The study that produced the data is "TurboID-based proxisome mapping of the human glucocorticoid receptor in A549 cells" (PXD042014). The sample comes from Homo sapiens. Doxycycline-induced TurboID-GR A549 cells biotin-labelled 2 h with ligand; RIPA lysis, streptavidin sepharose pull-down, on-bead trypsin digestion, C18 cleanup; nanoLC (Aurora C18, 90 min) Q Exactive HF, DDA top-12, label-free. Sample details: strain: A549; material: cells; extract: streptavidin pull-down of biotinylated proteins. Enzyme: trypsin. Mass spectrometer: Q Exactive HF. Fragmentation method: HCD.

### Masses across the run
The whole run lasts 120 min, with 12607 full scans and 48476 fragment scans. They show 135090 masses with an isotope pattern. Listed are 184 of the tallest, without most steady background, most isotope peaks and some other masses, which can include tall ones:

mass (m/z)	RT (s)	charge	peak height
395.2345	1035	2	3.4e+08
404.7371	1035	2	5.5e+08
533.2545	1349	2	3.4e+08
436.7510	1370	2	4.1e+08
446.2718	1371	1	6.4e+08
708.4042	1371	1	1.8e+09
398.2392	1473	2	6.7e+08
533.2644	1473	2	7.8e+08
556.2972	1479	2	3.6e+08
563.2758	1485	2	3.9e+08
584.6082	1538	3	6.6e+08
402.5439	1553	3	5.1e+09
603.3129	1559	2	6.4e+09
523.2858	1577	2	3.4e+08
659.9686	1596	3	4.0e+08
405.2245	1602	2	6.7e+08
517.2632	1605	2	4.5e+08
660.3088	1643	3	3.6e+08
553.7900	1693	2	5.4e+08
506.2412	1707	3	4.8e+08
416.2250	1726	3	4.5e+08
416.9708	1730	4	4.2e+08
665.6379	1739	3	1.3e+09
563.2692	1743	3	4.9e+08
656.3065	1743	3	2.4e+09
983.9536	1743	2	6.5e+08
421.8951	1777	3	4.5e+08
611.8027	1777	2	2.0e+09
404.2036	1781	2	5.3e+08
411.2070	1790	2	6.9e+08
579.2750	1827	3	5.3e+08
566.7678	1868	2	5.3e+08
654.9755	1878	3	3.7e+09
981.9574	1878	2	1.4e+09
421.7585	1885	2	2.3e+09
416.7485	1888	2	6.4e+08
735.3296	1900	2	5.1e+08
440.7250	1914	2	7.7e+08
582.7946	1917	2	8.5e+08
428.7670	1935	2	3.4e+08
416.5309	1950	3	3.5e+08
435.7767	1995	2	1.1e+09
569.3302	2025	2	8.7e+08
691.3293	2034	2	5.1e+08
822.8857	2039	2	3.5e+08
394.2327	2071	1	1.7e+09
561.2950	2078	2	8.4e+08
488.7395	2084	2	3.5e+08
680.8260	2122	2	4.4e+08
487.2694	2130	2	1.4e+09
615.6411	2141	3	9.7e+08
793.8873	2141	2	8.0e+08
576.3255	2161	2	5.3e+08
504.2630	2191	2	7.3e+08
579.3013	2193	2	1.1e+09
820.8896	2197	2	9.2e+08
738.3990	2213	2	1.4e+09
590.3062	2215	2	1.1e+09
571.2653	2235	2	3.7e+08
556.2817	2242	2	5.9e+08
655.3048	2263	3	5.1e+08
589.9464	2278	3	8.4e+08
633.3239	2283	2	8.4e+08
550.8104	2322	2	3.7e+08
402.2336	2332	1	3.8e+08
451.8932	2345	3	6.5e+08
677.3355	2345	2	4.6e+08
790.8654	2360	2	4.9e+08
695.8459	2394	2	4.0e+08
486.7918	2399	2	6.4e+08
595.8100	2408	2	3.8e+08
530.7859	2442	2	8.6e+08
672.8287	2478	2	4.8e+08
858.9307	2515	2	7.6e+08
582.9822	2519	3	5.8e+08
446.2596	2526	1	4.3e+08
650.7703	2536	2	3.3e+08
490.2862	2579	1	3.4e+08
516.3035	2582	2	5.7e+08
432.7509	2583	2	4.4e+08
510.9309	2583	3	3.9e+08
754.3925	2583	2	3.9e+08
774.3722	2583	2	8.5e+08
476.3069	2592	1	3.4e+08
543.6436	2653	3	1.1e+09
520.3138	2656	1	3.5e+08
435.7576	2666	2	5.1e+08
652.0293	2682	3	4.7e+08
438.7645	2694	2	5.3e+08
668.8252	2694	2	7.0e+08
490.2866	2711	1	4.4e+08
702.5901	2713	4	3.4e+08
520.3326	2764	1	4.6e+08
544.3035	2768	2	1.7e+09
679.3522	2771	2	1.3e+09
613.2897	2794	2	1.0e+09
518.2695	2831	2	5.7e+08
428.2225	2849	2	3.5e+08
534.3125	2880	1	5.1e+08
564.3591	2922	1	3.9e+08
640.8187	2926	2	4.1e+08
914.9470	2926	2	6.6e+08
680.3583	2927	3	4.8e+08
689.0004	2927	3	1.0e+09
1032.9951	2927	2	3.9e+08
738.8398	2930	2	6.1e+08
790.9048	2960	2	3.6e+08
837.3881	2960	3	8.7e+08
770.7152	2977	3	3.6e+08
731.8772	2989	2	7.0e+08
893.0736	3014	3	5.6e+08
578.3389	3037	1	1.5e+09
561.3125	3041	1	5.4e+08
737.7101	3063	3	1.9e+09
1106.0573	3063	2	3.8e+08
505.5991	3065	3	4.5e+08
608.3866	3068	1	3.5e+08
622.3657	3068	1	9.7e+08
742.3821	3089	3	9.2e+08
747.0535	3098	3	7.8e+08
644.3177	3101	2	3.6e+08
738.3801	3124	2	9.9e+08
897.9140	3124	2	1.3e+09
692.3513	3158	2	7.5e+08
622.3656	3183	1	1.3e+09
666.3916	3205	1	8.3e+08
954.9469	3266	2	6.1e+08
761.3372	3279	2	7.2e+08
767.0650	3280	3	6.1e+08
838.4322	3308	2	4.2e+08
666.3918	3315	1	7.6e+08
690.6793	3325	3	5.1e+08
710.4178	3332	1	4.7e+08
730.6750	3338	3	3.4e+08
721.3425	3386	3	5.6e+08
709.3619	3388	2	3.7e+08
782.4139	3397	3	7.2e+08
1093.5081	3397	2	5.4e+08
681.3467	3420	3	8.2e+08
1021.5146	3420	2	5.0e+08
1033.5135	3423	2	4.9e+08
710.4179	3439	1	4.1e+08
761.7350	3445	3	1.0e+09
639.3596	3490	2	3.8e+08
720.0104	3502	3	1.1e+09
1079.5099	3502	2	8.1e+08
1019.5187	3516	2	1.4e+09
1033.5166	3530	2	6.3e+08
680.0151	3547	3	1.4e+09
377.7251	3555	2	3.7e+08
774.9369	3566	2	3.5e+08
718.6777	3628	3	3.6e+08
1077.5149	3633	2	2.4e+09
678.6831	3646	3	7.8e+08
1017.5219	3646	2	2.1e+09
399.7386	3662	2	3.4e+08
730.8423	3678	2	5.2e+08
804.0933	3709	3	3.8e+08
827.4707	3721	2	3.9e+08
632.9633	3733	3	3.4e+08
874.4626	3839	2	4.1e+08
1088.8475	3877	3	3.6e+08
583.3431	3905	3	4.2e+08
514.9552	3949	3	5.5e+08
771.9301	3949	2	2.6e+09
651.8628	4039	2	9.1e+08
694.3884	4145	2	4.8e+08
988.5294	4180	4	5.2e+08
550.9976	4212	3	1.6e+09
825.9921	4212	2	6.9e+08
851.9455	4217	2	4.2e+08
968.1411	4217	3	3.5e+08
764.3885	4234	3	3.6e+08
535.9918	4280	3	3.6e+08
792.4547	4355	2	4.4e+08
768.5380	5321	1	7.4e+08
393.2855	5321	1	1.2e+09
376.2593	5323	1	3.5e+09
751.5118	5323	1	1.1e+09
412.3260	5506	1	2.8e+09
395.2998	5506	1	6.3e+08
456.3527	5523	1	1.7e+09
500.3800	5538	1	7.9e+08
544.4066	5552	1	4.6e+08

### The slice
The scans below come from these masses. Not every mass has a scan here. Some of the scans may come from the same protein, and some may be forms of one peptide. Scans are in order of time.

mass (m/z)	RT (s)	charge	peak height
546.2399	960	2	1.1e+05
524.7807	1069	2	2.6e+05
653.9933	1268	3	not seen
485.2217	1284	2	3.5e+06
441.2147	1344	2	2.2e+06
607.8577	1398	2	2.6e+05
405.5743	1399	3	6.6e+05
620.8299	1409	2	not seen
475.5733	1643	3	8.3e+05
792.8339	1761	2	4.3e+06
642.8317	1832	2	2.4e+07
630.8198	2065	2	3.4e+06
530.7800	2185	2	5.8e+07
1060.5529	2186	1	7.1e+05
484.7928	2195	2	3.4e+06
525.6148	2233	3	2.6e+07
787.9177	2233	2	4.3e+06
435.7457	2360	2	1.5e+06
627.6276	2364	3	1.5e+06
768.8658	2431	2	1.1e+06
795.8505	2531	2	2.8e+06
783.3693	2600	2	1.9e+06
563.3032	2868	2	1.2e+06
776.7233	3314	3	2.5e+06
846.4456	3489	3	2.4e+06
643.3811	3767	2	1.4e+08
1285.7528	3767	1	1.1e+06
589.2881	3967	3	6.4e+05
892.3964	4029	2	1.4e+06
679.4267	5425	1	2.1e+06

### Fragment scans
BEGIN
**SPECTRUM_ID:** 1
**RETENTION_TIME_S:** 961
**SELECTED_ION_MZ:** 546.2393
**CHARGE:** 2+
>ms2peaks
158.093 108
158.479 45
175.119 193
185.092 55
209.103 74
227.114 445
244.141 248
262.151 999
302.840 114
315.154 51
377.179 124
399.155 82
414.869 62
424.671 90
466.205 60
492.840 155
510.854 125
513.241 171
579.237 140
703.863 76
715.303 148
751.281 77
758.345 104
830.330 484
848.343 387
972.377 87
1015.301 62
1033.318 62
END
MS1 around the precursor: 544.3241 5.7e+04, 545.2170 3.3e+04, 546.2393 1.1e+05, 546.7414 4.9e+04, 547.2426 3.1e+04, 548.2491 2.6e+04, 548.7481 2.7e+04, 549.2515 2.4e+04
Fragment assignments: 175.119 is y1, 262.151 is y2, 377.179 is y3, 579.237 is y5, 751.281 is y7, 848.343 is y8, 424.671 is y8++, 244.141 is b2, 513.241 is b5, 715.303 is b7, 830.330 is b8, 158.093 is y1-NH3, 227.114 is b2-NH3
ID: SRPGDSDDSR, 0.99

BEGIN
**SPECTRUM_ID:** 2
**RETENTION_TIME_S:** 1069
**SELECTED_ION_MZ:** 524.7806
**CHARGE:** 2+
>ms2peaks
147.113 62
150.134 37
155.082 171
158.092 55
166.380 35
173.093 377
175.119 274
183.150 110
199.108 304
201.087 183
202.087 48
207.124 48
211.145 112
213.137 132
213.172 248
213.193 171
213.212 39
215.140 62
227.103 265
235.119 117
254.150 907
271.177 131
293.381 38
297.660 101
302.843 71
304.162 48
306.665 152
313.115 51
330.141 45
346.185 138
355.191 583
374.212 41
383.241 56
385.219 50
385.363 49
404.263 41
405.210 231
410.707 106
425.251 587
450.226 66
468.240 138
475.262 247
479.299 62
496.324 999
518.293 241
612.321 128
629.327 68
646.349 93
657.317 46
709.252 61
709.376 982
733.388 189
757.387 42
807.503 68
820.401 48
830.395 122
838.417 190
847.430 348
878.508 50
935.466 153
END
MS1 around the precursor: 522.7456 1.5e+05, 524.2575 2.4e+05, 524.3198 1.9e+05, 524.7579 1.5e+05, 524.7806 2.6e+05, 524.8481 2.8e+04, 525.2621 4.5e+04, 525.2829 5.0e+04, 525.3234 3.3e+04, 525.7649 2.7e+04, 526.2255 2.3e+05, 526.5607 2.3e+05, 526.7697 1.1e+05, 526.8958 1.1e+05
Fragment assignments: 175.119 is y1, 374.212 is y3, 475.262 is y4, 612.321 is y5, 306.665 is y5++, 709.376 is y6, 355.191 is y6++, 838.417 is y7, 935.466 is y8, 468.240 is y8++, 211.145 is b2, 158.092 is y1-NH3, 297.660 is y5-H2O++, 346.185 is y6-H2O++, 820.401 is y7-H2O, 410.707 is y7-H2O++, 183.150 is a2
ID: IPEPHTQAR, 0.99
Probable co-eluting peptide: AENSQLTER (2+, m/z 524.26): 201.087 is b2, 304.162 is y2, 405.210 is y3, 518.293 is y4, 646.349 is y5, 733.388 is y6, 847.430 is y7

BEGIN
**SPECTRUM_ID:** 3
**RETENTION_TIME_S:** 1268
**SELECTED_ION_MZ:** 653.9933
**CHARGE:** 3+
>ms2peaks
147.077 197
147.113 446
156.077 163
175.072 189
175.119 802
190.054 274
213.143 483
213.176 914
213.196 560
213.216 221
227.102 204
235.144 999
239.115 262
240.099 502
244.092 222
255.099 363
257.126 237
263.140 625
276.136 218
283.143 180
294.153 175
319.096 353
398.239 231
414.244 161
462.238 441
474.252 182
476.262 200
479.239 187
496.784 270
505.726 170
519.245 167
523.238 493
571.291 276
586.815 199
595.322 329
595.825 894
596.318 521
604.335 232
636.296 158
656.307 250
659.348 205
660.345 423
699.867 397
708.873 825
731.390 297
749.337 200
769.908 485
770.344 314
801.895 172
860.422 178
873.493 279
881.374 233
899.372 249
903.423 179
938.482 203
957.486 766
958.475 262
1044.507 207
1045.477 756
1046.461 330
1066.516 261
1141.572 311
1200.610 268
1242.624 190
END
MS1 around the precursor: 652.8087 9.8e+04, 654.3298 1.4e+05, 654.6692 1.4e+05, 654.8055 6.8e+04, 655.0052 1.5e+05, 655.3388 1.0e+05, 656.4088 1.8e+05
Fragment assignments: no ion series assigned
ID: no confident match

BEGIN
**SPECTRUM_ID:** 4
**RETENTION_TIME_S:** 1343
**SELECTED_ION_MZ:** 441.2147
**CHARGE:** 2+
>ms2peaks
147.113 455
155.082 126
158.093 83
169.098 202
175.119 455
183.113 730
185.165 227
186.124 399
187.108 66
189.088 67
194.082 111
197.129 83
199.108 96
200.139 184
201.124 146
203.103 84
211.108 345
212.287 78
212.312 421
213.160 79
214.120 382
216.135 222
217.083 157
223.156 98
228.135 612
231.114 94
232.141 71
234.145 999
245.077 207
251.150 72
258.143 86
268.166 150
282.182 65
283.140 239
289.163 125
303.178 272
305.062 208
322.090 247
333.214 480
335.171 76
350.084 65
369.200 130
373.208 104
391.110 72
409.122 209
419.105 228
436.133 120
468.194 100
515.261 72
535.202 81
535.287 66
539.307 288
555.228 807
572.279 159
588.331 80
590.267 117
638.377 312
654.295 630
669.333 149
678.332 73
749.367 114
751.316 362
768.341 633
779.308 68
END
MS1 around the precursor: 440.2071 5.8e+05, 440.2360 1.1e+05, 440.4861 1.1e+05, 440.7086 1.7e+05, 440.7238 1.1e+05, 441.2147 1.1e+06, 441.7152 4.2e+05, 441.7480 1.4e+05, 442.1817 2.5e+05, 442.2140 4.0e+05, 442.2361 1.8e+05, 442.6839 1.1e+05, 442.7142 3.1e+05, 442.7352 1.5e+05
Fragment assignments: 147.113 is y1, 234.145 is y2, 333.214 is y3, 555.228 is y4, 654.295 is y5, 768.341 is y6, 228.135 is b2, 216.135 is y2-H2O, 751.316 is y6-NH3, 211.108 is b2-NH3, 200.139 is a2, 391.110 is int C[Cysteinyl]VS-H2O, 409.122 is int C[Cysteinyl]VS, 436.133 is int NVC[Cysteinyl], 535.202 is int NVC[Cysteinyl]V
ID: LNVC[Cysteinyl]VSK, 0.90

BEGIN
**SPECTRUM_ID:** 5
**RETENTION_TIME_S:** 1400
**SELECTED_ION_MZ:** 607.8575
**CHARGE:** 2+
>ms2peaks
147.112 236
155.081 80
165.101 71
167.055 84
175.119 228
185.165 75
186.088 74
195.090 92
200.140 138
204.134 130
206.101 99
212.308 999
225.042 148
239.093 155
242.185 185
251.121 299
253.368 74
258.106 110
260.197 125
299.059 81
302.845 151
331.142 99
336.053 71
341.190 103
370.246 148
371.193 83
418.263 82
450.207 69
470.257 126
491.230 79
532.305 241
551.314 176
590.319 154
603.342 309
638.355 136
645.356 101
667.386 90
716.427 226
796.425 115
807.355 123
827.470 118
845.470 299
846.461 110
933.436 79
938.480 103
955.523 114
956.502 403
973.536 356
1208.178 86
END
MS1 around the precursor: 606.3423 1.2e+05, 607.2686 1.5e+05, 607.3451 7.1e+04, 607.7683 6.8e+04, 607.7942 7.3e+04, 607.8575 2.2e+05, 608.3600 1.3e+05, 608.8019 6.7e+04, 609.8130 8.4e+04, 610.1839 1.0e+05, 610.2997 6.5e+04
Fragment assignments: 147.112 is y1, 260.197 is y2, 716.427 is y6, 845.470 is y7, 973.536 is y8, 242.185 is b2, 370.246 is b3, 955.523 is b8, 827.470 is y7-H2O, 956.502 is y8-NH3, 938.480 is b8-NH3, 371.193 is int LQE
ID: KLQEEVDLLK, 0.85

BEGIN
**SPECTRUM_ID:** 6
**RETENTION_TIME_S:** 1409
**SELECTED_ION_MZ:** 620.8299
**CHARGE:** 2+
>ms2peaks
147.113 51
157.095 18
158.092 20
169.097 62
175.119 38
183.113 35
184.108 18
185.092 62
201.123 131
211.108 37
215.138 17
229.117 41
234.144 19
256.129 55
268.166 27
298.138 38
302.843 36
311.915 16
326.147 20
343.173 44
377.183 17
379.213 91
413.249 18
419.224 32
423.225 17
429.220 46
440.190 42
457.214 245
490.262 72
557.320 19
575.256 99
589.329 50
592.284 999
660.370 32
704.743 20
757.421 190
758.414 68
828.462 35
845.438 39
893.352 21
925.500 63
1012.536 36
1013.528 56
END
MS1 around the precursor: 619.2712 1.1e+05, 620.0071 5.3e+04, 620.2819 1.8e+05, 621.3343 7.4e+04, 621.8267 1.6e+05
Fragment assignments: 147.113 is y1, 234.144 is y2, 419.224 is y4, 490.262 is y5, 589.329 is y6, 660.370 is y7, 757.421 is y8, 379.213 is y8++, 828.462 is y9, 925.500 is y10, 1012.536 is y11, 229.117 is b2, 211.108 is b2-H2O, 298.138 is b3-H2O, 201.123 is a2, 256.129 is int SPA, 268.166 is int PAV
ID: EVSPAPAVAGQSK, 0.99

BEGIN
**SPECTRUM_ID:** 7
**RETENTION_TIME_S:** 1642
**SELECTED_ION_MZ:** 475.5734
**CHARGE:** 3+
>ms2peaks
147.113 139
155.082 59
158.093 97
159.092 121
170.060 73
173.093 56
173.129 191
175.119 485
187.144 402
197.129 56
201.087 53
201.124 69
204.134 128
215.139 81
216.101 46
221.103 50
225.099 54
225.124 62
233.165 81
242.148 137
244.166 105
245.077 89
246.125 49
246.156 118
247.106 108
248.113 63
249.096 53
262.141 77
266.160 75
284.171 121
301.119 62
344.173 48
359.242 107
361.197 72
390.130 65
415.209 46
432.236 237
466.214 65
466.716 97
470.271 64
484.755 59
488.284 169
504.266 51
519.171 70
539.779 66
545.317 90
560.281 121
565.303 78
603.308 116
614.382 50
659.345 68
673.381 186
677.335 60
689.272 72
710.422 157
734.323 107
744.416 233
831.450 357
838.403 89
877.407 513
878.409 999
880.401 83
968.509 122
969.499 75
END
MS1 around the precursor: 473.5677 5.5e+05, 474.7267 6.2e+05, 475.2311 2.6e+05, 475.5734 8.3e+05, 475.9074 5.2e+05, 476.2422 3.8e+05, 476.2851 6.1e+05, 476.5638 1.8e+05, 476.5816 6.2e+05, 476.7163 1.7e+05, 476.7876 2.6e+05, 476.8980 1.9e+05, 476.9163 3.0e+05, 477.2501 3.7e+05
Fragment assignments: 175.119 is y1, 361.197 is y2, 432.236 is y3, 545.317 is y4, 673.381 is y6, 744.416 is y7, 831.450 is y8, 968.509 is y9, 484.755 is y9++, 677.335 is y13++, 880.401 is b10, 158.093 is y1-NH3, 344.173 is y2-NH3, 415.209 is y3-NH3, 539.779 is y10-H2O++, 734.323 is b8-H2O, 242.148 is int GAI, 159.092 is W immonium
ID: AGAEQHSAGAIAWR, 0.99

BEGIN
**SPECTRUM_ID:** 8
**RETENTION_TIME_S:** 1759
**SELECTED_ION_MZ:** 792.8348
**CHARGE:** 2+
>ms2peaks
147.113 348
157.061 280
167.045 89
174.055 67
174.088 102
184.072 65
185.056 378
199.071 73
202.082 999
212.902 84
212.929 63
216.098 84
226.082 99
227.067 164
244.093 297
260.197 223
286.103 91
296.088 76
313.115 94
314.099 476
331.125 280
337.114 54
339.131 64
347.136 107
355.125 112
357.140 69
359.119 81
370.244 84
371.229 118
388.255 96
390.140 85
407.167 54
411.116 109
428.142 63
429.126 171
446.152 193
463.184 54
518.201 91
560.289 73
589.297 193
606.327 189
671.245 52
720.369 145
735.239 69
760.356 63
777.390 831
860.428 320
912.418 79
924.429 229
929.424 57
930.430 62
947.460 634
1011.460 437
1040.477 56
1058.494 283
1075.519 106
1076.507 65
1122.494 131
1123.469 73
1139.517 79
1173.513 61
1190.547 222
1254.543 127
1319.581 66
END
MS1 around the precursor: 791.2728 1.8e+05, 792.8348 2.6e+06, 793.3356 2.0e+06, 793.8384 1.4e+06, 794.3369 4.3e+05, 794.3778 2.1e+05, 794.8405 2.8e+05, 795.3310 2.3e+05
Fragment assignments: 147.113 is y1, 260.197 is y2, 388.255 is y3, 606.327 is y4, 720.369 is y5, 777.390 is y6, 924.429 is y7, 1011.460 is y8, 1139.517 is y9, 1254.543 is y10, 202.082 is b2, 331.125 is b3, 446.152 is b4, 370.244 is y3-H2O, 371.229 is y3-NH3, 589.297 is y4-NH3, 760.356 is y6-NH3, 860.428 is y7-CH4SO, 947.460 is y8-CH4SO, 1075.519 is y9-CH4SO, 1122.494 is y9-NH3, 1190.547 is y10-CH4SO, 1319.581 is y11-CH4SO, 184.072 is b2-H2O, 185.056 is b2-NH3, 313.115 is b3-H2O, 314.099 is b3-NH3, 428.142 is b4-H2O, 429.126 is b4-NH3, 174.088 is a2, 216.098 is int QS, 226.082 is int NE-H2O, 244.093 is int NE, 347.136 is int W[Dioxidation]Q, 359.119 is int NED, 390.140 is int GNW[Dioxidation], 518.201 is int GNW[Dioxidation]Q
ID: SNEDQSM[Oxidation]GNW[Dioxidation]QIK, 0.90

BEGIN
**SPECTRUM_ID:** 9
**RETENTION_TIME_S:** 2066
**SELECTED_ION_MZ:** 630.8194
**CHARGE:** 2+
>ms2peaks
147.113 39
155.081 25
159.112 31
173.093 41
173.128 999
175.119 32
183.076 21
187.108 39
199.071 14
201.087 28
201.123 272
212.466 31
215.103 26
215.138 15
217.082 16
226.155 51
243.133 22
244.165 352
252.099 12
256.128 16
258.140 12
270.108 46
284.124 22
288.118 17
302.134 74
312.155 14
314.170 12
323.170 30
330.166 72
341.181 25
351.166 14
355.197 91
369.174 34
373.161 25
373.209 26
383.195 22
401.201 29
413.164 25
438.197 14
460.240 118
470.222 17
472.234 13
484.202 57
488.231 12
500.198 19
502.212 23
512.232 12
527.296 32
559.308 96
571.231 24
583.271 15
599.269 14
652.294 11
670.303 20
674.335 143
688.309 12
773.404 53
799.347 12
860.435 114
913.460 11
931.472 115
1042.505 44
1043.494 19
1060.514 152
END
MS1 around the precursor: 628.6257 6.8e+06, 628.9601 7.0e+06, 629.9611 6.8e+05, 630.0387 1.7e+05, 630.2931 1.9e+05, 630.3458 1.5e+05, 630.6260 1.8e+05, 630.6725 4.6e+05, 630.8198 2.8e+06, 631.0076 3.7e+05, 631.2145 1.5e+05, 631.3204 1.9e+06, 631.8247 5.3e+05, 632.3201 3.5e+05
Fragment assignments: 147.113 is y1, 244.165 is y2, 373.209 is y3, 460.240 is y4, 559.308 is y5, 674.335 is y6, 773.404 is y7, 860.435 is y8, 931.472 is y9, 1060.514 is y10, 201.123 is b2, 330.166 is b3, 401.201 is b4, 488.231 is b5, 226.155 is y2-H2O, 355.197 is y3-H2O, 913.460 is y9-H2O, 1042.505 is y10-H2O, 1043.494 is y10-NH3, 312.155 is b3-H2O, 383.195 is b4-H2O, 470.222 is b5-H2O, 173.128 is a2, 159.112 is int SV-CO, 173.093 is int EA-CO, 183.076 is int EA-H2O, 187.108 is int SV, 199.071 is int SE-H2O, 201.087 is int EA, 215.103 is int VD, 215.138 is int IE-CO, 217.082 is int SE, 243.133 is int IE, 270.108 is int EAS-H2O, 284.124 is int SVD-H2O, 288.118 is int EAS, 302.134 is int SVD, 314.170 is int IEA
ID: SIEASVDVSEPK, 0.99

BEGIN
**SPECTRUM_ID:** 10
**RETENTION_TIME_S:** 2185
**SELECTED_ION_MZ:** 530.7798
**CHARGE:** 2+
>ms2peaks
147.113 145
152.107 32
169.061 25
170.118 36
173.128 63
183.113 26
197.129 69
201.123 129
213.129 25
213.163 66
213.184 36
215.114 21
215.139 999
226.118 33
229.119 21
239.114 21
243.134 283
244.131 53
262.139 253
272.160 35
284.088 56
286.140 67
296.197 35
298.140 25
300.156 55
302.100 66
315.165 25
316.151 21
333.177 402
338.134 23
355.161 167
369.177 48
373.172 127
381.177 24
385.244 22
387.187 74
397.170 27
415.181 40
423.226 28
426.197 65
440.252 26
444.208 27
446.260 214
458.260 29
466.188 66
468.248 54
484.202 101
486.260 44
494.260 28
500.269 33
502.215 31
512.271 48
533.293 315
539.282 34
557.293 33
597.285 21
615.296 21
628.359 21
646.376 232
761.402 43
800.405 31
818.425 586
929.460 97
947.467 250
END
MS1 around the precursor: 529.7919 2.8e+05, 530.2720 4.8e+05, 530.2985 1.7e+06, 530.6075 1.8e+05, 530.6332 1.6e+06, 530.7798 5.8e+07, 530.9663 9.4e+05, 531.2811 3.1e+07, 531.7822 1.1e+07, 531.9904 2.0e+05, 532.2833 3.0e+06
Fragment assignments: 147.113 is y1, 262.139 is y2, 333.177 is y3, 446.260 is y4, 533.293 is y5, 646.376 is y6, 761.402 is y7, 818.425 is y8, 947.467 is y9, 243.134 is b2, 300.156 is b3, 415.181 is b4, 615.296 is b6, 244.131 is y2-H2O, 315.165 is y3-H2O, 316.151 is y3-NH3, 929.460 is y9-H2O, 397.170 is b4-H2O, 597.285 is b6-H2O, 215.139 is a2, 272.160 is a3, 387.187 is a4, 173.128 is int LS-CO, 183.113 is int LS-H2O, 201.123 is int LS, 229.119 is int DL, 284.088 is int EGD-H2O, 286.140 is int GDL, 302.100 is int EGD, 373.172 is int GDLS, 385.244 is int LSLA
ID: LEGDLSLADK, 0.99

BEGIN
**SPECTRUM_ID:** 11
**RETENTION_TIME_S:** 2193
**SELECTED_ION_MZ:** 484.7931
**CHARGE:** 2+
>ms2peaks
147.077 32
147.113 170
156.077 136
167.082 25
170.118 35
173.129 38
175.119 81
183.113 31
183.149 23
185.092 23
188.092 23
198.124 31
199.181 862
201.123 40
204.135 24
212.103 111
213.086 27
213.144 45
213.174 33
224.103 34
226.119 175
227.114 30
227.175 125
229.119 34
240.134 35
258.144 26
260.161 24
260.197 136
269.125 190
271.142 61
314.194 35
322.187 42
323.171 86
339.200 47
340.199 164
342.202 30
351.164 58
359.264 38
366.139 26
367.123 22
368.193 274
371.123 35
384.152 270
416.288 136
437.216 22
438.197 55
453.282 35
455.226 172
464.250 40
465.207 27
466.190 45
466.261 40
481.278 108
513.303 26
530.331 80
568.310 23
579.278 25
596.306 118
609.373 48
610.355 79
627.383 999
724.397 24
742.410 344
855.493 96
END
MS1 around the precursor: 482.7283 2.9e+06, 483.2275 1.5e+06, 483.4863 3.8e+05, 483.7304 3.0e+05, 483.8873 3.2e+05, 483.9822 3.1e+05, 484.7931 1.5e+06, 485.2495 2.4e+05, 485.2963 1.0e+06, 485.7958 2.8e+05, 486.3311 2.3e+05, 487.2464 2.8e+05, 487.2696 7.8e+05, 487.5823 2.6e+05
Fragment assignments: 147.113 is y1, 260.197 is y2, 359.264 is y3, 416.288 is y4, 530.331 is y5, 627.383 is y6, 314.194 is y6++, 742.410 is y7, 855.493 is y8, 227.175 is b2, 342.202 is b3, 513.303 is y5-NH3, 610.355 is y6-NH3, 724.397 is y7-H2O, 199.181 is a2, 185.092 is int DP-CO, 201.123 is int ID-CO, 212.103 is int PN, 213.086 is int DP, 229.119 is int ID, 269.125 is int PNG, 271.142 is int NGV, 368.193 is int PNGV, 384.152 is int DPNG, 481.278 is int PNGVI
ID: IIDPNGVIK, 0.99

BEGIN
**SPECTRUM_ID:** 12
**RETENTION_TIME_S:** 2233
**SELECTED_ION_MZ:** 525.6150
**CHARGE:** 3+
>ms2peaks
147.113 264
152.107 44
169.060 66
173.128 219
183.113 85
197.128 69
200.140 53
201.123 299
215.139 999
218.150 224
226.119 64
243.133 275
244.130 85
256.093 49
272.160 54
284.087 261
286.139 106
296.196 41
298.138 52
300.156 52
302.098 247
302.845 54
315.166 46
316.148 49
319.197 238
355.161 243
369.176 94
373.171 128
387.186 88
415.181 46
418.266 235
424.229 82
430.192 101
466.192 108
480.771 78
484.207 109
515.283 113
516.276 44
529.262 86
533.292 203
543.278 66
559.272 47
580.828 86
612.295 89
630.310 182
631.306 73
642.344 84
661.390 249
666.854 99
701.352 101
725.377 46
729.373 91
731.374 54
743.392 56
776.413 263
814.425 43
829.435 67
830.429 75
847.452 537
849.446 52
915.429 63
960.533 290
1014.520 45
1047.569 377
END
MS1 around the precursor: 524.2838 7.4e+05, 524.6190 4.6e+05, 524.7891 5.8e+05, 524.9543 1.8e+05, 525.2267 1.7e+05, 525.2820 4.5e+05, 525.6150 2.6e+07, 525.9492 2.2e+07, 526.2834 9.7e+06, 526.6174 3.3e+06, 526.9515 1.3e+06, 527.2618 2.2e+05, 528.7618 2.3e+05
Compared with scan 10, this peptide measures about 514.28 Da heavier. The peaks in common include scan 10's b2, b3, b4 and y1. Moved by the same mass: that scan's y2 to 776.413 (y7 here), y3 to 847.452 (y8 here), y4 to 960.533 (y9 here), y5 to 1047.569 (y10 here).
Fragment assignments: 147.113 is y1, 218.150 is y2, 319.197 is y3, 418.266 is y4, 533.292 is y5, 661.390 is y6, 776.413 is y7, 847.452 is y8, 424.229 is y8++, 960.533 is y9, 480.771 is y9++, 1047.569 is y10, 580.828 is y11++, 666.854 is y13++, 731.374 is y14++, 243.133 is b2, 300.156 is b3, 415.181 is b4, 200.140 is y2-H2O, 201.123 is y2-NH3, 515.283 is y5-H2O, 829.435 is y8-H2O, 830.429 is y8-NH3, 215.139 is a2, 272.160 is a3, 387.186 is a4, 244.130 is int DK, 284.087 is int EGD-H2O, 286.139 is int GDL, 298.138 is int DLS-H2O, 302.098 is int EGD, 315.166 is int ADK, 316.148 is int DLS, 373.171 is int GDLS, 430.192 is int ADKD
ID: LEGDLSLADKDVTAK, 0.99

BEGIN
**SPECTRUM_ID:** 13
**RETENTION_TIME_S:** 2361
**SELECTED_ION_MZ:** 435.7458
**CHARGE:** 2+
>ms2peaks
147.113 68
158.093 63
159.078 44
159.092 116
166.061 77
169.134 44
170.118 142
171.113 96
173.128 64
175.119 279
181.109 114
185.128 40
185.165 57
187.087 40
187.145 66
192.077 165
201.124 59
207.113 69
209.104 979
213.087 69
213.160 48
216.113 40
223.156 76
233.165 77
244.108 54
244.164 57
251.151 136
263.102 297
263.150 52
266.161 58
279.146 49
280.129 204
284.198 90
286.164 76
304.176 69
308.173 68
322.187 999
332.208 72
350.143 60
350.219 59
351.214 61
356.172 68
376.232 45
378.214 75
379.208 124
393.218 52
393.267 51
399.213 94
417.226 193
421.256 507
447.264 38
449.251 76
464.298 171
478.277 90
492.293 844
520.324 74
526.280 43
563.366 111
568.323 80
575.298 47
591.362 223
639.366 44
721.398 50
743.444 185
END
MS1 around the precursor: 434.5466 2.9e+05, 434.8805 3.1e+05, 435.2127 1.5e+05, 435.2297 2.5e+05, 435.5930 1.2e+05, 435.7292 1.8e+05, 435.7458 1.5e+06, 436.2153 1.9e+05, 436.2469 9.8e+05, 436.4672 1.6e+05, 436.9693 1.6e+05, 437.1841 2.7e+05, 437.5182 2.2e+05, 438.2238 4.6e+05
Fragment assignments: 280.129 is y2, 209.104 is b2, 322.187 is b3, 421.256 is b4, 492.293 is b5, 591.362 is b6, 263.102 is y2-NH3, 304.176 is b3-H2O, 181.109 is a2, 464.298 is a5, 563.366 is a6, 171.113 is int VA, 185.165 is int LV-CO, 213.160 is int LV, 223.156 is int HL-CO, 251.151 is int HL, 284.198 is int LVA, 350.219 is int HLV
ID: AHLVAVFN, 0.95

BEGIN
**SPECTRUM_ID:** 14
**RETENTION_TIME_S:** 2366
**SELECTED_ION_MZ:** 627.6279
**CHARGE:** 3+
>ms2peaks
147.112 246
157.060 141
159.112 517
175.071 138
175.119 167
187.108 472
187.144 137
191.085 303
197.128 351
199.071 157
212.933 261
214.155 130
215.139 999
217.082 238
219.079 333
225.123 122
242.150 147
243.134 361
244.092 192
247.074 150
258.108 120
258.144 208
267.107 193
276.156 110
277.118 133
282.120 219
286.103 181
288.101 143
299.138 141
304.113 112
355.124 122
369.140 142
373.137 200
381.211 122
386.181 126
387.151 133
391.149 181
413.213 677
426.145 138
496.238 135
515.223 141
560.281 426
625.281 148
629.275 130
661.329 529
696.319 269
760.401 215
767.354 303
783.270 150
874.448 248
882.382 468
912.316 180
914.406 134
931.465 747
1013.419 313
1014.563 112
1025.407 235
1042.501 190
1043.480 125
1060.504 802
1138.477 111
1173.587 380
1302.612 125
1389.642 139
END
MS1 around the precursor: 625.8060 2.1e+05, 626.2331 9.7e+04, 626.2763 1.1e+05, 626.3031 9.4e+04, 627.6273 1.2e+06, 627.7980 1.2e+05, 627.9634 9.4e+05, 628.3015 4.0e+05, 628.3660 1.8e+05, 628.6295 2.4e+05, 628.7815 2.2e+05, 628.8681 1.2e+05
Fragment assignments: 147.112 is y1, 276.156 is y2, 413.213 is y3, 560.281 is y4, 661.329 is y5, 760.401 is y6, 874.448 is y7, 931.465 is y8, 1060.504 is y9, 1173.587 is y10, 187.108 is b2, 258.144 is y2-H2O, 1042.501 is y9-H2O, 1043.480 is y9-NH3, 159.112 is a2, 157.060 is int SS-H2O, 175.071 is int SS, 191.085 is int SM-CO, 199.071 is int SE-H2O, 215.139 is int EI-CO, 217.082 is int SE, 219.079 is int SM, 225.123 is int EI-H2O, 243.134 is int EI, 267.107 is int HE, 286.103 is int SSE-H2O, 304.113 is int SSE, 386.181 is int TFH, 391.149 is int SSSE, 515.223 is int TFHE
ID: VSMSSSEIEGNVTFHEK, 0.99

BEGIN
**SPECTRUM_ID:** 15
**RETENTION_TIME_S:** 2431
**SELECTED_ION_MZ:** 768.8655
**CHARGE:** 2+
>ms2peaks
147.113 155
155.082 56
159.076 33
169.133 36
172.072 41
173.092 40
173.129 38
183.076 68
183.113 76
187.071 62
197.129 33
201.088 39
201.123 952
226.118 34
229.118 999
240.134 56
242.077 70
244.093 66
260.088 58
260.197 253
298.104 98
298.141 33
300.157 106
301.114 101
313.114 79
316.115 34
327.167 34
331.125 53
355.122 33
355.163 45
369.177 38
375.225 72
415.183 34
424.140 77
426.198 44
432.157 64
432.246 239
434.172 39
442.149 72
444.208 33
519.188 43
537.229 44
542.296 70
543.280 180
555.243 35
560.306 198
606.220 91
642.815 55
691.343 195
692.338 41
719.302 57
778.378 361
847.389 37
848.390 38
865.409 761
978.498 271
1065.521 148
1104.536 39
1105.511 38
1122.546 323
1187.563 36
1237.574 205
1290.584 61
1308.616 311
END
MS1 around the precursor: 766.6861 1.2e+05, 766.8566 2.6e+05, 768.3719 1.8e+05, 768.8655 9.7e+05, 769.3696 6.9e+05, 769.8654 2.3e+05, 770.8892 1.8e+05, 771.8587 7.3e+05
Fragment assignments: 147.113 is y1, 260.197 is y2, 375.225 is y3, 432.246 is y4, 560.306 is y5, 691.343 is y6, 778.378 is y7, 865.409 is y8, 978.498 is y9, 1065.521 is y10, 1122.546 is y11, 1237.574 is y12, 1308.616 is y13, 229.118 is b2, 300.157 is b3, 415.183 is b4, 542.296 is y5-H2O, 543.280 is y5-NH3, 848.390 is y8-NH3, 1104.536 is y11-H2O, 1105.511 is y11-NH3, 201.123 is a2, 159.076 is int AD-CO, 173.092 is int EA-CO, 183.076 is int EA-H2O, 187.071 is int AD, 201.088 is int EA, 242.077 is int DGS-H2O, 244.093 is int ADG, 260.088 is int DGS, 298.104 is int EAD-H2O, 301.114 is int QGD, 316.115 is int EAD, 331.125 is int ADGS, 432.157 is int MQGD, 434.172 is int SSMQ
ID: VEADGSLSSMQGDLK, 0.99

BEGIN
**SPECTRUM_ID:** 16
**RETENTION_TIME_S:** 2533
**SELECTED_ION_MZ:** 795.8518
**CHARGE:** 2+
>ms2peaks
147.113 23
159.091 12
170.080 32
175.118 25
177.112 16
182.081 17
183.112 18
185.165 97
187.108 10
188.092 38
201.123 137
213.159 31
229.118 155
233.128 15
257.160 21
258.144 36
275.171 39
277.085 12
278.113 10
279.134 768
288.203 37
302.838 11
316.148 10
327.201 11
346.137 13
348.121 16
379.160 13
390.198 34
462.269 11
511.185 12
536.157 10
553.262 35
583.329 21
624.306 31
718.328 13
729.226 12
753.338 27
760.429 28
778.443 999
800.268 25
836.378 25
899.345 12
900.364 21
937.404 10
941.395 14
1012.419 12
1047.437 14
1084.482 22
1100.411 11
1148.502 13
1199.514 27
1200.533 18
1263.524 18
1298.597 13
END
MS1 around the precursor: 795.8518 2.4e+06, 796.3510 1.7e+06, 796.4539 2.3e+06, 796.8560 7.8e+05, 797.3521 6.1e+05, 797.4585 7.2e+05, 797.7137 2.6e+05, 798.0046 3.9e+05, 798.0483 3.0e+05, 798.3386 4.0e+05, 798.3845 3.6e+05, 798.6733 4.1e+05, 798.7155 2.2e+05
Fragment assignments: 147.113 is y1, 275.171 is y2, 390.198 is y3, 553.262 is y4, 624.306 is y5, 753.338 is y6, 900.364 is y7, 1047.437 is y8, 1148.502 is y9, 1263.524 is y10, 229.118 is b2, 257.160 is y2-H2O, 258.144 is y2-NH3, 836.378 is y7-CH4SO, 1199.514 is y10-CH4SO, 201.123 is a2
ID: VEVDTFM[Oxidation]EAYDQK, 0.99

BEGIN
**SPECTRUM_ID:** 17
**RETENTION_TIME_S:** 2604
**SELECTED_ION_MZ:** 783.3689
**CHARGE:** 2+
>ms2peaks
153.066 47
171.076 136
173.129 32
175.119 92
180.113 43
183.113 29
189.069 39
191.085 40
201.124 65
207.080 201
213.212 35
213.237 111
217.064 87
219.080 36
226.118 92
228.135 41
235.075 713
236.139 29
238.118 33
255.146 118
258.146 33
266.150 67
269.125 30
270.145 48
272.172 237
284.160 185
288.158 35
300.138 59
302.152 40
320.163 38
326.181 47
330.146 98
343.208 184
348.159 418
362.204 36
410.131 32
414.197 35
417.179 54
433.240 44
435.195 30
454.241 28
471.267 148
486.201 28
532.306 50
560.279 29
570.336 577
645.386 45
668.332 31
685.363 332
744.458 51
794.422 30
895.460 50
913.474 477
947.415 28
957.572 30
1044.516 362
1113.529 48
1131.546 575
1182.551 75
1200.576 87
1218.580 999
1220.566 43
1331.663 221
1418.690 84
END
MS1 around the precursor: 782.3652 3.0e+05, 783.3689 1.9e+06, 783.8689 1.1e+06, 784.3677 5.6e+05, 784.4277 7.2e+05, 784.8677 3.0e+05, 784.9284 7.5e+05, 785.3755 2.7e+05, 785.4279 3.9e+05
Fragment assignments: 175.119 is y1, 272.172 is y2, 343.208 is y3, 471.267 is y4, 570.336 is y5, 685.363 is y6, 913.474 is y8, 1044.516 is y9, 1131.546 is y10, 1218.580 is y11, 1331.663 is y12, 1418.690 is y13, 235.075 is b2, 348.159 is b3, 435.195 is b4, 255.146 is y2-NH3, 326.181 is y3-NH3, 454.241 is y4-NH3, 668.332 is y6-NH3, 895.460 is y8-H2O, 1113.529 is y10-H2O, 1200.576 is y11-H2O, 171.076 is b2-CH4SO, 217.064 is b2-H2O, 284.160 is b3-CH4SO, 330.146 is b3-H2O, 417.179 is b4-H2O, 207.080 is a2, 320.163 is a3, 173.129 is int SL-CO, 183.113 is int SL-H2O, 191.085 is int SM-CO, 201.124 is int SL, 219.080 is int SM, 228.135 is int VQ, 270.145 is int SLS-H2O, 288.158 is int SLS, 414.197 is int DVQA
ID: M[Oxidation]SLSSMEVDVQAPR, 0.99

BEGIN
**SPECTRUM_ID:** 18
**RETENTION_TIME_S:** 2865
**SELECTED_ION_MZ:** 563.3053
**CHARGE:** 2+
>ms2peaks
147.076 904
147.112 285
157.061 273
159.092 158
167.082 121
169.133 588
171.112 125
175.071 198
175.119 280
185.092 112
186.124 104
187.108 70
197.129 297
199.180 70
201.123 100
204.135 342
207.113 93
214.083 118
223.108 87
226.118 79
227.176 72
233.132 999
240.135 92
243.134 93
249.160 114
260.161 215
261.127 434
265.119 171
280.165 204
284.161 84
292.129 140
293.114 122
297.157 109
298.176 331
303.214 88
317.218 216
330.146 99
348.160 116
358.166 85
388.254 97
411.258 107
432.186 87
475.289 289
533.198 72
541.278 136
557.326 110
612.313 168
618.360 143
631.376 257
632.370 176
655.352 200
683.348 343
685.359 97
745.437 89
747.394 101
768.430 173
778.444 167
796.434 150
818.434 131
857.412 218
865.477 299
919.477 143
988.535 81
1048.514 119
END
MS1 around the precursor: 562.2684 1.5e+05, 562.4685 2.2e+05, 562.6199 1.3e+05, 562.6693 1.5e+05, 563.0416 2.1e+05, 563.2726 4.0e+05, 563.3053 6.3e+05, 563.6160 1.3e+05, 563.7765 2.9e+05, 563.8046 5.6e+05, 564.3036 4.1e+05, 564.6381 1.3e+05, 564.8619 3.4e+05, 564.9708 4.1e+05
Fragment assignments: 147.112 is y1, 204.135 is y2, 317.218 is y3, 388.254 is y4, 475.289 is y5, 631.376 is y7, 778.444 is y8, 865.477 is y9, 261.127 is b2, 348.160 is b3, 186.124 is y2-H2O, 187.108 is y2-NH3, 557.326 is y6-NH3, 197.129 is b2-CH4SO, 284.161 is b3-CH4SO, 330.146 is b3-H2O, 233.132 is a2, 292.129 is int SFG
ID: M[Oxidation]LSFGVSALGK, 0.99

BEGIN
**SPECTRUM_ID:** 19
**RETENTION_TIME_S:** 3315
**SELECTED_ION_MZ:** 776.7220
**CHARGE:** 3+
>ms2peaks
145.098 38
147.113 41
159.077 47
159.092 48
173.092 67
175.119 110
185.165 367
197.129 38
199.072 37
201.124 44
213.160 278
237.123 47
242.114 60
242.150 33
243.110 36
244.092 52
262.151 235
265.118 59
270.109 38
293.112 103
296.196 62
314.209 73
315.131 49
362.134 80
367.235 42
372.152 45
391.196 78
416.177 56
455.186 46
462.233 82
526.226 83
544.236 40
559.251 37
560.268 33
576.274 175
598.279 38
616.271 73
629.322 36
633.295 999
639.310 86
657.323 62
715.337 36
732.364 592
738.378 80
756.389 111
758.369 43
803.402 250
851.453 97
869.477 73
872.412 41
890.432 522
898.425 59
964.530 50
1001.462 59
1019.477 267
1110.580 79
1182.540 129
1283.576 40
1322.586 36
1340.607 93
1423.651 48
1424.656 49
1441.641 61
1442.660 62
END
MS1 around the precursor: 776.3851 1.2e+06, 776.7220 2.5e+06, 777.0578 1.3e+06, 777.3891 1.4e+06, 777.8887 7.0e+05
Fragment assignments: no ion series assigned
ID: not identified

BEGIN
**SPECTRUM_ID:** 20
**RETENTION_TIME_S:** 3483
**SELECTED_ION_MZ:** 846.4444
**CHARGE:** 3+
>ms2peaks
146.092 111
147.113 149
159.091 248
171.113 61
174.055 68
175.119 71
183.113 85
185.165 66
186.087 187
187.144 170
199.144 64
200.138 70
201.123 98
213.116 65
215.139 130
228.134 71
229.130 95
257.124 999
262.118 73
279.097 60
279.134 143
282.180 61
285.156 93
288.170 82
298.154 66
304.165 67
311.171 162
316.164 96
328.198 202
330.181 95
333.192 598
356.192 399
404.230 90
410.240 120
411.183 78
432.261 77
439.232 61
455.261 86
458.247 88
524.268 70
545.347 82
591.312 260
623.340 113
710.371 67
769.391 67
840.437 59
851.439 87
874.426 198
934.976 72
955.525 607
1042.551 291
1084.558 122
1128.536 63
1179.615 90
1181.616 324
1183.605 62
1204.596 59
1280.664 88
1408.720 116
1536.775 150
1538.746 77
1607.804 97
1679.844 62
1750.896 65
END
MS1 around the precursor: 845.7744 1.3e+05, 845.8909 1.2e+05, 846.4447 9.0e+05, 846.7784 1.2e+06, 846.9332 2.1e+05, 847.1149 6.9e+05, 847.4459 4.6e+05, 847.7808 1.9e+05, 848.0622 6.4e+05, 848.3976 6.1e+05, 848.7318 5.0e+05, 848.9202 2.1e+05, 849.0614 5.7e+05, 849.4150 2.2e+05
Fragment assignments: 147.113 is y1, 333.192 is y2, 432.261 is y3, 545.347 is y4, 955.525 is y8, 1042.551 is y9, 1179.615 is y10, 1280.664 is y11, 1408.720 is y13, 1536.775 is y15, 1607.804 is y16, 934.976 is y18++, 257.124 is b3, 356.192 is b4, 455.261 is b5, 1679.844 is b18, 316.164 is y2-NH3, 229.130 is a3, 328.198 is a4, 183.113 is int VT-H2O, 186.087 is int GQ, 187.144 is int TI-CO, 199.144 is int VV, 200.138 is int QV-CO, 201.123 is int VT, 215.139 is int TI, 228.134 is int QV, 262.118 is int W[Trp->Kynurenin]A, 285.156 is int GQV, 304.165 is int IW[Trp->Kynurenin], 524.268 is int PPTDL, 623.340 is int PPTDLV, 159.091 is W immonium
ID: AGQVVTIW[Trp->Kynurenin]AAGAGATHSPPTDLVWK, 0.85

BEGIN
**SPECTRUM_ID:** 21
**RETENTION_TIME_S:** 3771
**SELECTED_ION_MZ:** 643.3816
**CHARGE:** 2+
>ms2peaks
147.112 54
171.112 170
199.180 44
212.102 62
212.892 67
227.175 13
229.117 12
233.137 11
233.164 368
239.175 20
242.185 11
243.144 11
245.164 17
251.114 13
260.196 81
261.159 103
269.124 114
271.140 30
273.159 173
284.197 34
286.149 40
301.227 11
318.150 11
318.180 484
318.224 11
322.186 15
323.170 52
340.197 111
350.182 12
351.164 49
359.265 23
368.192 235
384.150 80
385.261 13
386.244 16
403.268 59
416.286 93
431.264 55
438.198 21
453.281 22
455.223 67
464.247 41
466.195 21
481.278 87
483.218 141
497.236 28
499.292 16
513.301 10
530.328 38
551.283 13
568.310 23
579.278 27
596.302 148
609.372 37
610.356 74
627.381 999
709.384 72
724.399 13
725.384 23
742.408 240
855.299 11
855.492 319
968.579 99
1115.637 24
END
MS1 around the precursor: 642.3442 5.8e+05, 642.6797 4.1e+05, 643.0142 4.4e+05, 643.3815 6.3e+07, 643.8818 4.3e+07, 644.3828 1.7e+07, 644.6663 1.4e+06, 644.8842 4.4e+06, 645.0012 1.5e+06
Against scan 11, this peptide measures about 317.18 Da heavier. Recurring here: that scan's y1, y2, y3, y4, y5, y6, y7 and y8.
Fragment assignments: 147.112 is y1, 260.196 is y2, 359.265 is y3, 416.286 is y4, 530.328 is y5, 627.381 is y6, 742.408 is y7, 855.492 is y8, 968.579 is y9, 1115.637 is y10, 171.112 is b2, 318.180 is b3, 431.264 is b4, 242.185 is y2-H2O, 513.301 is y5-NH3, 610.356 is y6-NH3, 724.399 is y7-H2O, 725.384 is y7-NH3, 403.268 is a4, 199.180 is int II-CO, 212.102 is int PN, 227.175 is int II, 229.117 is int ID, 233.164 is int LF-CO, 261.159 is int LF, 269.124 is int PNG, 271.140 is int NGV, 368.192 is int PNGV, 384.150 is int DPNG, 481.278 is int PNGVI
ID: GLFIIDPNGVIK, 0.99

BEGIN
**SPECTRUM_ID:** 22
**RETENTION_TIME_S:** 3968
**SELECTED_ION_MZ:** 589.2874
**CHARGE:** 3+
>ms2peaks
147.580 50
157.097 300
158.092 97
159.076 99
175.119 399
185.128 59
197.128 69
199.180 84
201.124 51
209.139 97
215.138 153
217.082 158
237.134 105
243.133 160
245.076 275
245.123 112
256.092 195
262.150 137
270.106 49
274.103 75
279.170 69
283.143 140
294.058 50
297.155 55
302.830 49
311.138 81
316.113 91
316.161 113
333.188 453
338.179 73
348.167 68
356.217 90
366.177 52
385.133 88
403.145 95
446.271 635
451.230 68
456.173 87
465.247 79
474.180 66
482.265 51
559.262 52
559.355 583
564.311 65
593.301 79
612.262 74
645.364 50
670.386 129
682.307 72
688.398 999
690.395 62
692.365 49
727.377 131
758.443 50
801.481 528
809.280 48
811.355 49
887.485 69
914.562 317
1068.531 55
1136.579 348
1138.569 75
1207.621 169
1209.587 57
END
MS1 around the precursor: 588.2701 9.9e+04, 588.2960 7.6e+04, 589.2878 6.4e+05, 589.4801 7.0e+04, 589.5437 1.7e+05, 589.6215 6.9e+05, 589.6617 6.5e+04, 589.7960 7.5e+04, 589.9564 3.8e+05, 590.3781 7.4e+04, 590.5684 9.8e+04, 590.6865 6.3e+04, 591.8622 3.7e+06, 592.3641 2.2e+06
Fragment assignments: 175.119 is y1, 262.150 is y2, 333.188 is y3, 446.271 is y4, 559.355 is y5, 688.398 is y6, 801.481 is y7, 914.562 is y8, 1136.579 is y9, 1207.621 is y10, 157.097 is b2, 158.092 is y1-NH3, 245.123 is y2-NH3, 316.161 is y3-NH3, 670.386 is y6-H2O, 297.155 is b4-H2O, 612.262 is b7-H2O, 159.076 is int GT, 185.128 is int LA, 215.138 is int IE-CO, 217.082 is int TD, 243.133 is int IE, 245.076 is int DE, 256.092 is int GTD-H2O, 274.103 is int GTD, 294.058 is int AC[Cysteinyl], 316.113 is int DEA, 356.217 is int LIE, 403.145 is int GTDE
ID: GVGTDEAC[Cysteinyl]LIEILASR, 0.90

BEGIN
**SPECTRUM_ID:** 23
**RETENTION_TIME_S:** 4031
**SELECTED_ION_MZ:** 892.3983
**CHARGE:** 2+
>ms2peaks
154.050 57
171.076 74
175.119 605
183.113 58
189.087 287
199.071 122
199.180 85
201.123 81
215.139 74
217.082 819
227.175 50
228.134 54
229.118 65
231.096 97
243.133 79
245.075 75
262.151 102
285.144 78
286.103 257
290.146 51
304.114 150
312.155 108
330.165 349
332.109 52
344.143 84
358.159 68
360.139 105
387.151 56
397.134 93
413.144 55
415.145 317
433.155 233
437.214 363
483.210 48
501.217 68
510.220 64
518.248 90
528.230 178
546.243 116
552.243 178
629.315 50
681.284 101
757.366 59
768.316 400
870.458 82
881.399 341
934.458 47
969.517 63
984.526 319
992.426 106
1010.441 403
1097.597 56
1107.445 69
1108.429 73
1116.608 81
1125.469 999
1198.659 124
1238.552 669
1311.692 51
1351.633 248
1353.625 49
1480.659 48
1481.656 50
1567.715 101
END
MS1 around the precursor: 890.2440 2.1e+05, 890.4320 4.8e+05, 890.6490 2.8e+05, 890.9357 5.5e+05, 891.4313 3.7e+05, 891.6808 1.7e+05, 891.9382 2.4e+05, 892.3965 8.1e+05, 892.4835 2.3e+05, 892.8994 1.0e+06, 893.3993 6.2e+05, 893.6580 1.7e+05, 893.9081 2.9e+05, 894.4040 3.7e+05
Fragment assignments: 175.119 is y1, 290.146 is y2, 437.214 is y3, 552.243 is y4, 681.284 is y5, 768.316 is y6, 881.399 is y7, 1010.441 is y8, 1125.469 is y9, 1238.552 is y10, 1351.633 is y11, 1567.715 is y13, 217.082 is b2, 304.114 is b3, 433.155 is b4, 546.243 is b5, 992.426 is y8-H2O, 199.071 is b2-H2O, 286.103 is b3-H2O, 415.145 is b4-H2O, 528.230 is b5-H2O, 189.087 is a2, 518.248 is a5, 183.113 is int LS-H2O, 199.180 is int LI-CO, 201.123 is int LS, 215.139 is int EL-CO, 227.175 is int LI, 229.118 is int ID, 243.133 is int EL, 245.075 is int DE, 312.155 is int SEL-H2O, 330.165 is int SEL, 332.109 is int SED, 358.159 is int IDE
ID: SESELIDELSEDFDR, 0.99

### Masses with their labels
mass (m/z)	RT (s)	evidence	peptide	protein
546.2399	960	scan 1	SRPGDSDDSR	HNRNPL
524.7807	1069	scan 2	IPEPHTQAR	AHNAK2
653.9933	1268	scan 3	unassigned	-
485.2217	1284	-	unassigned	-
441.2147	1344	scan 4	LNVC[Cysteinyl]VSK	HNRNPL (or a close relative)
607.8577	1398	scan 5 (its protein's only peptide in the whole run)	KLQEEVDLLK	MAP3K19 (rests on one peptide)
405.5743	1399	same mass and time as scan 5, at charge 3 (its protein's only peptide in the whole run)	KLQEEVDLLK	MAP3K19 (rests on one peptide)
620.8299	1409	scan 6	EVSPAPAVAGQSK	SIPA1L3
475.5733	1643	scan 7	AGAEQHSAGAIAWR	SIPA1L3
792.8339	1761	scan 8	SNEDQSM[Oxidation]GNW[Dioxidation]QIK	LMNA
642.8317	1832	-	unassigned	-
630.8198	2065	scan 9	SIEASVDVSEPK	AHNAK2
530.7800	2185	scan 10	LEGDLSLADK	AHNAK2
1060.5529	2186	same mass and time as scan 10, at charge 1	LEGDLSLADK	AHNAK2
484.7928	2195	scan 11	IIDPNGVIK	PRDX3
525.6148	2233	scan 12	LEGDLSLADKDVTAK	AHNAK2
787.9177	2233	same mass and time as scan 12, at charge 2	LEGDLSLADKDVTAK	AHNAK2
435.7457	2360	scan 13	AHLVAVFN	ANXA11
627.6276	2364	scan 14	VSMSSSEIEGNVTFHEK	AHNAK2
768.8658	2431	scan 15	VEADGSLSSMQGDLK	AHNAK2
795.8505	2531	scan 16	VEVDTFM[Oxidation]EAYDQK	RRP7A
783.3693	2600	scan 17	M[Oxidation]SLSSMEVDVQAPR	AHNAK2
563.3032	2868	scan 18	M[Oxidation]LSFGVSALGK	AHNAK2
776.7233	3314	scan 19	unassigned	-
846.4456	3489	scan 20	AGQVVTIW[Trp->Kynurenin]AAGAGATHSPPTDLVWK	LMNA
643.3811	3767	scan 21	GLFIIDPNGVIK	PRDX3
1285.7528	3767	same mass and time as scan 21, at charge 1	GLFIIDPNGVIK	PRDX3
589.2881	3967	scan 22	GVGTDEAC[Cysteinyl]LIEILASR	ANXA11
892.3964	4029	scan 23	SESELIDELSEDFDR	CAST
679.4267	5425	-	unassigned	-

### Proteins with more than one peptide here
- Scans 1 and 4: 2 peptides of Heterogeneous nuclear ribonucleoprotein L (HNRNPL, P14866). These scans cover residues 180-189 and 449-455 of its 589 residues. 1 of the peptides could also come from a close relative.
- Scans 2, 9, 10, 12, 14, 15, 17 and 18: 8 peptides of Protein AHNAK2 (AHNAK2, Q8IVF2). These scans cover residues 794-807, 815-824, 980-994, 1676-1687, 2325-2335, 2513-2527, 4645-4661 and 5525-5533 of its 5795 residues.
- Scans 6 and 7: 2 peptides of Signal-induced proliferation-associated 1-like protein 3 (SIPA1L3, O60292). These scans cover residues 861-874 and 1362-1374 of its 1781 residues.
- Scans 8 and 20: 2 peptides of Prelamin-A/C (LMNA, P02545). These scans cover residues 458-470 and 491-515 of its 664 residues.
- Scans 11 and 21: 2 peptides of Thioredoxin-dependent peroxide reductase, mitochondrial (PRDX3, P30048). These scans cover residues 185-196 of its 256 residues.
- Scans 13 and 22: 2 peptides of Annexin A11 (ANXA11, P50995). These scans cover residues 287-302 and 389-396 of its 505 residues.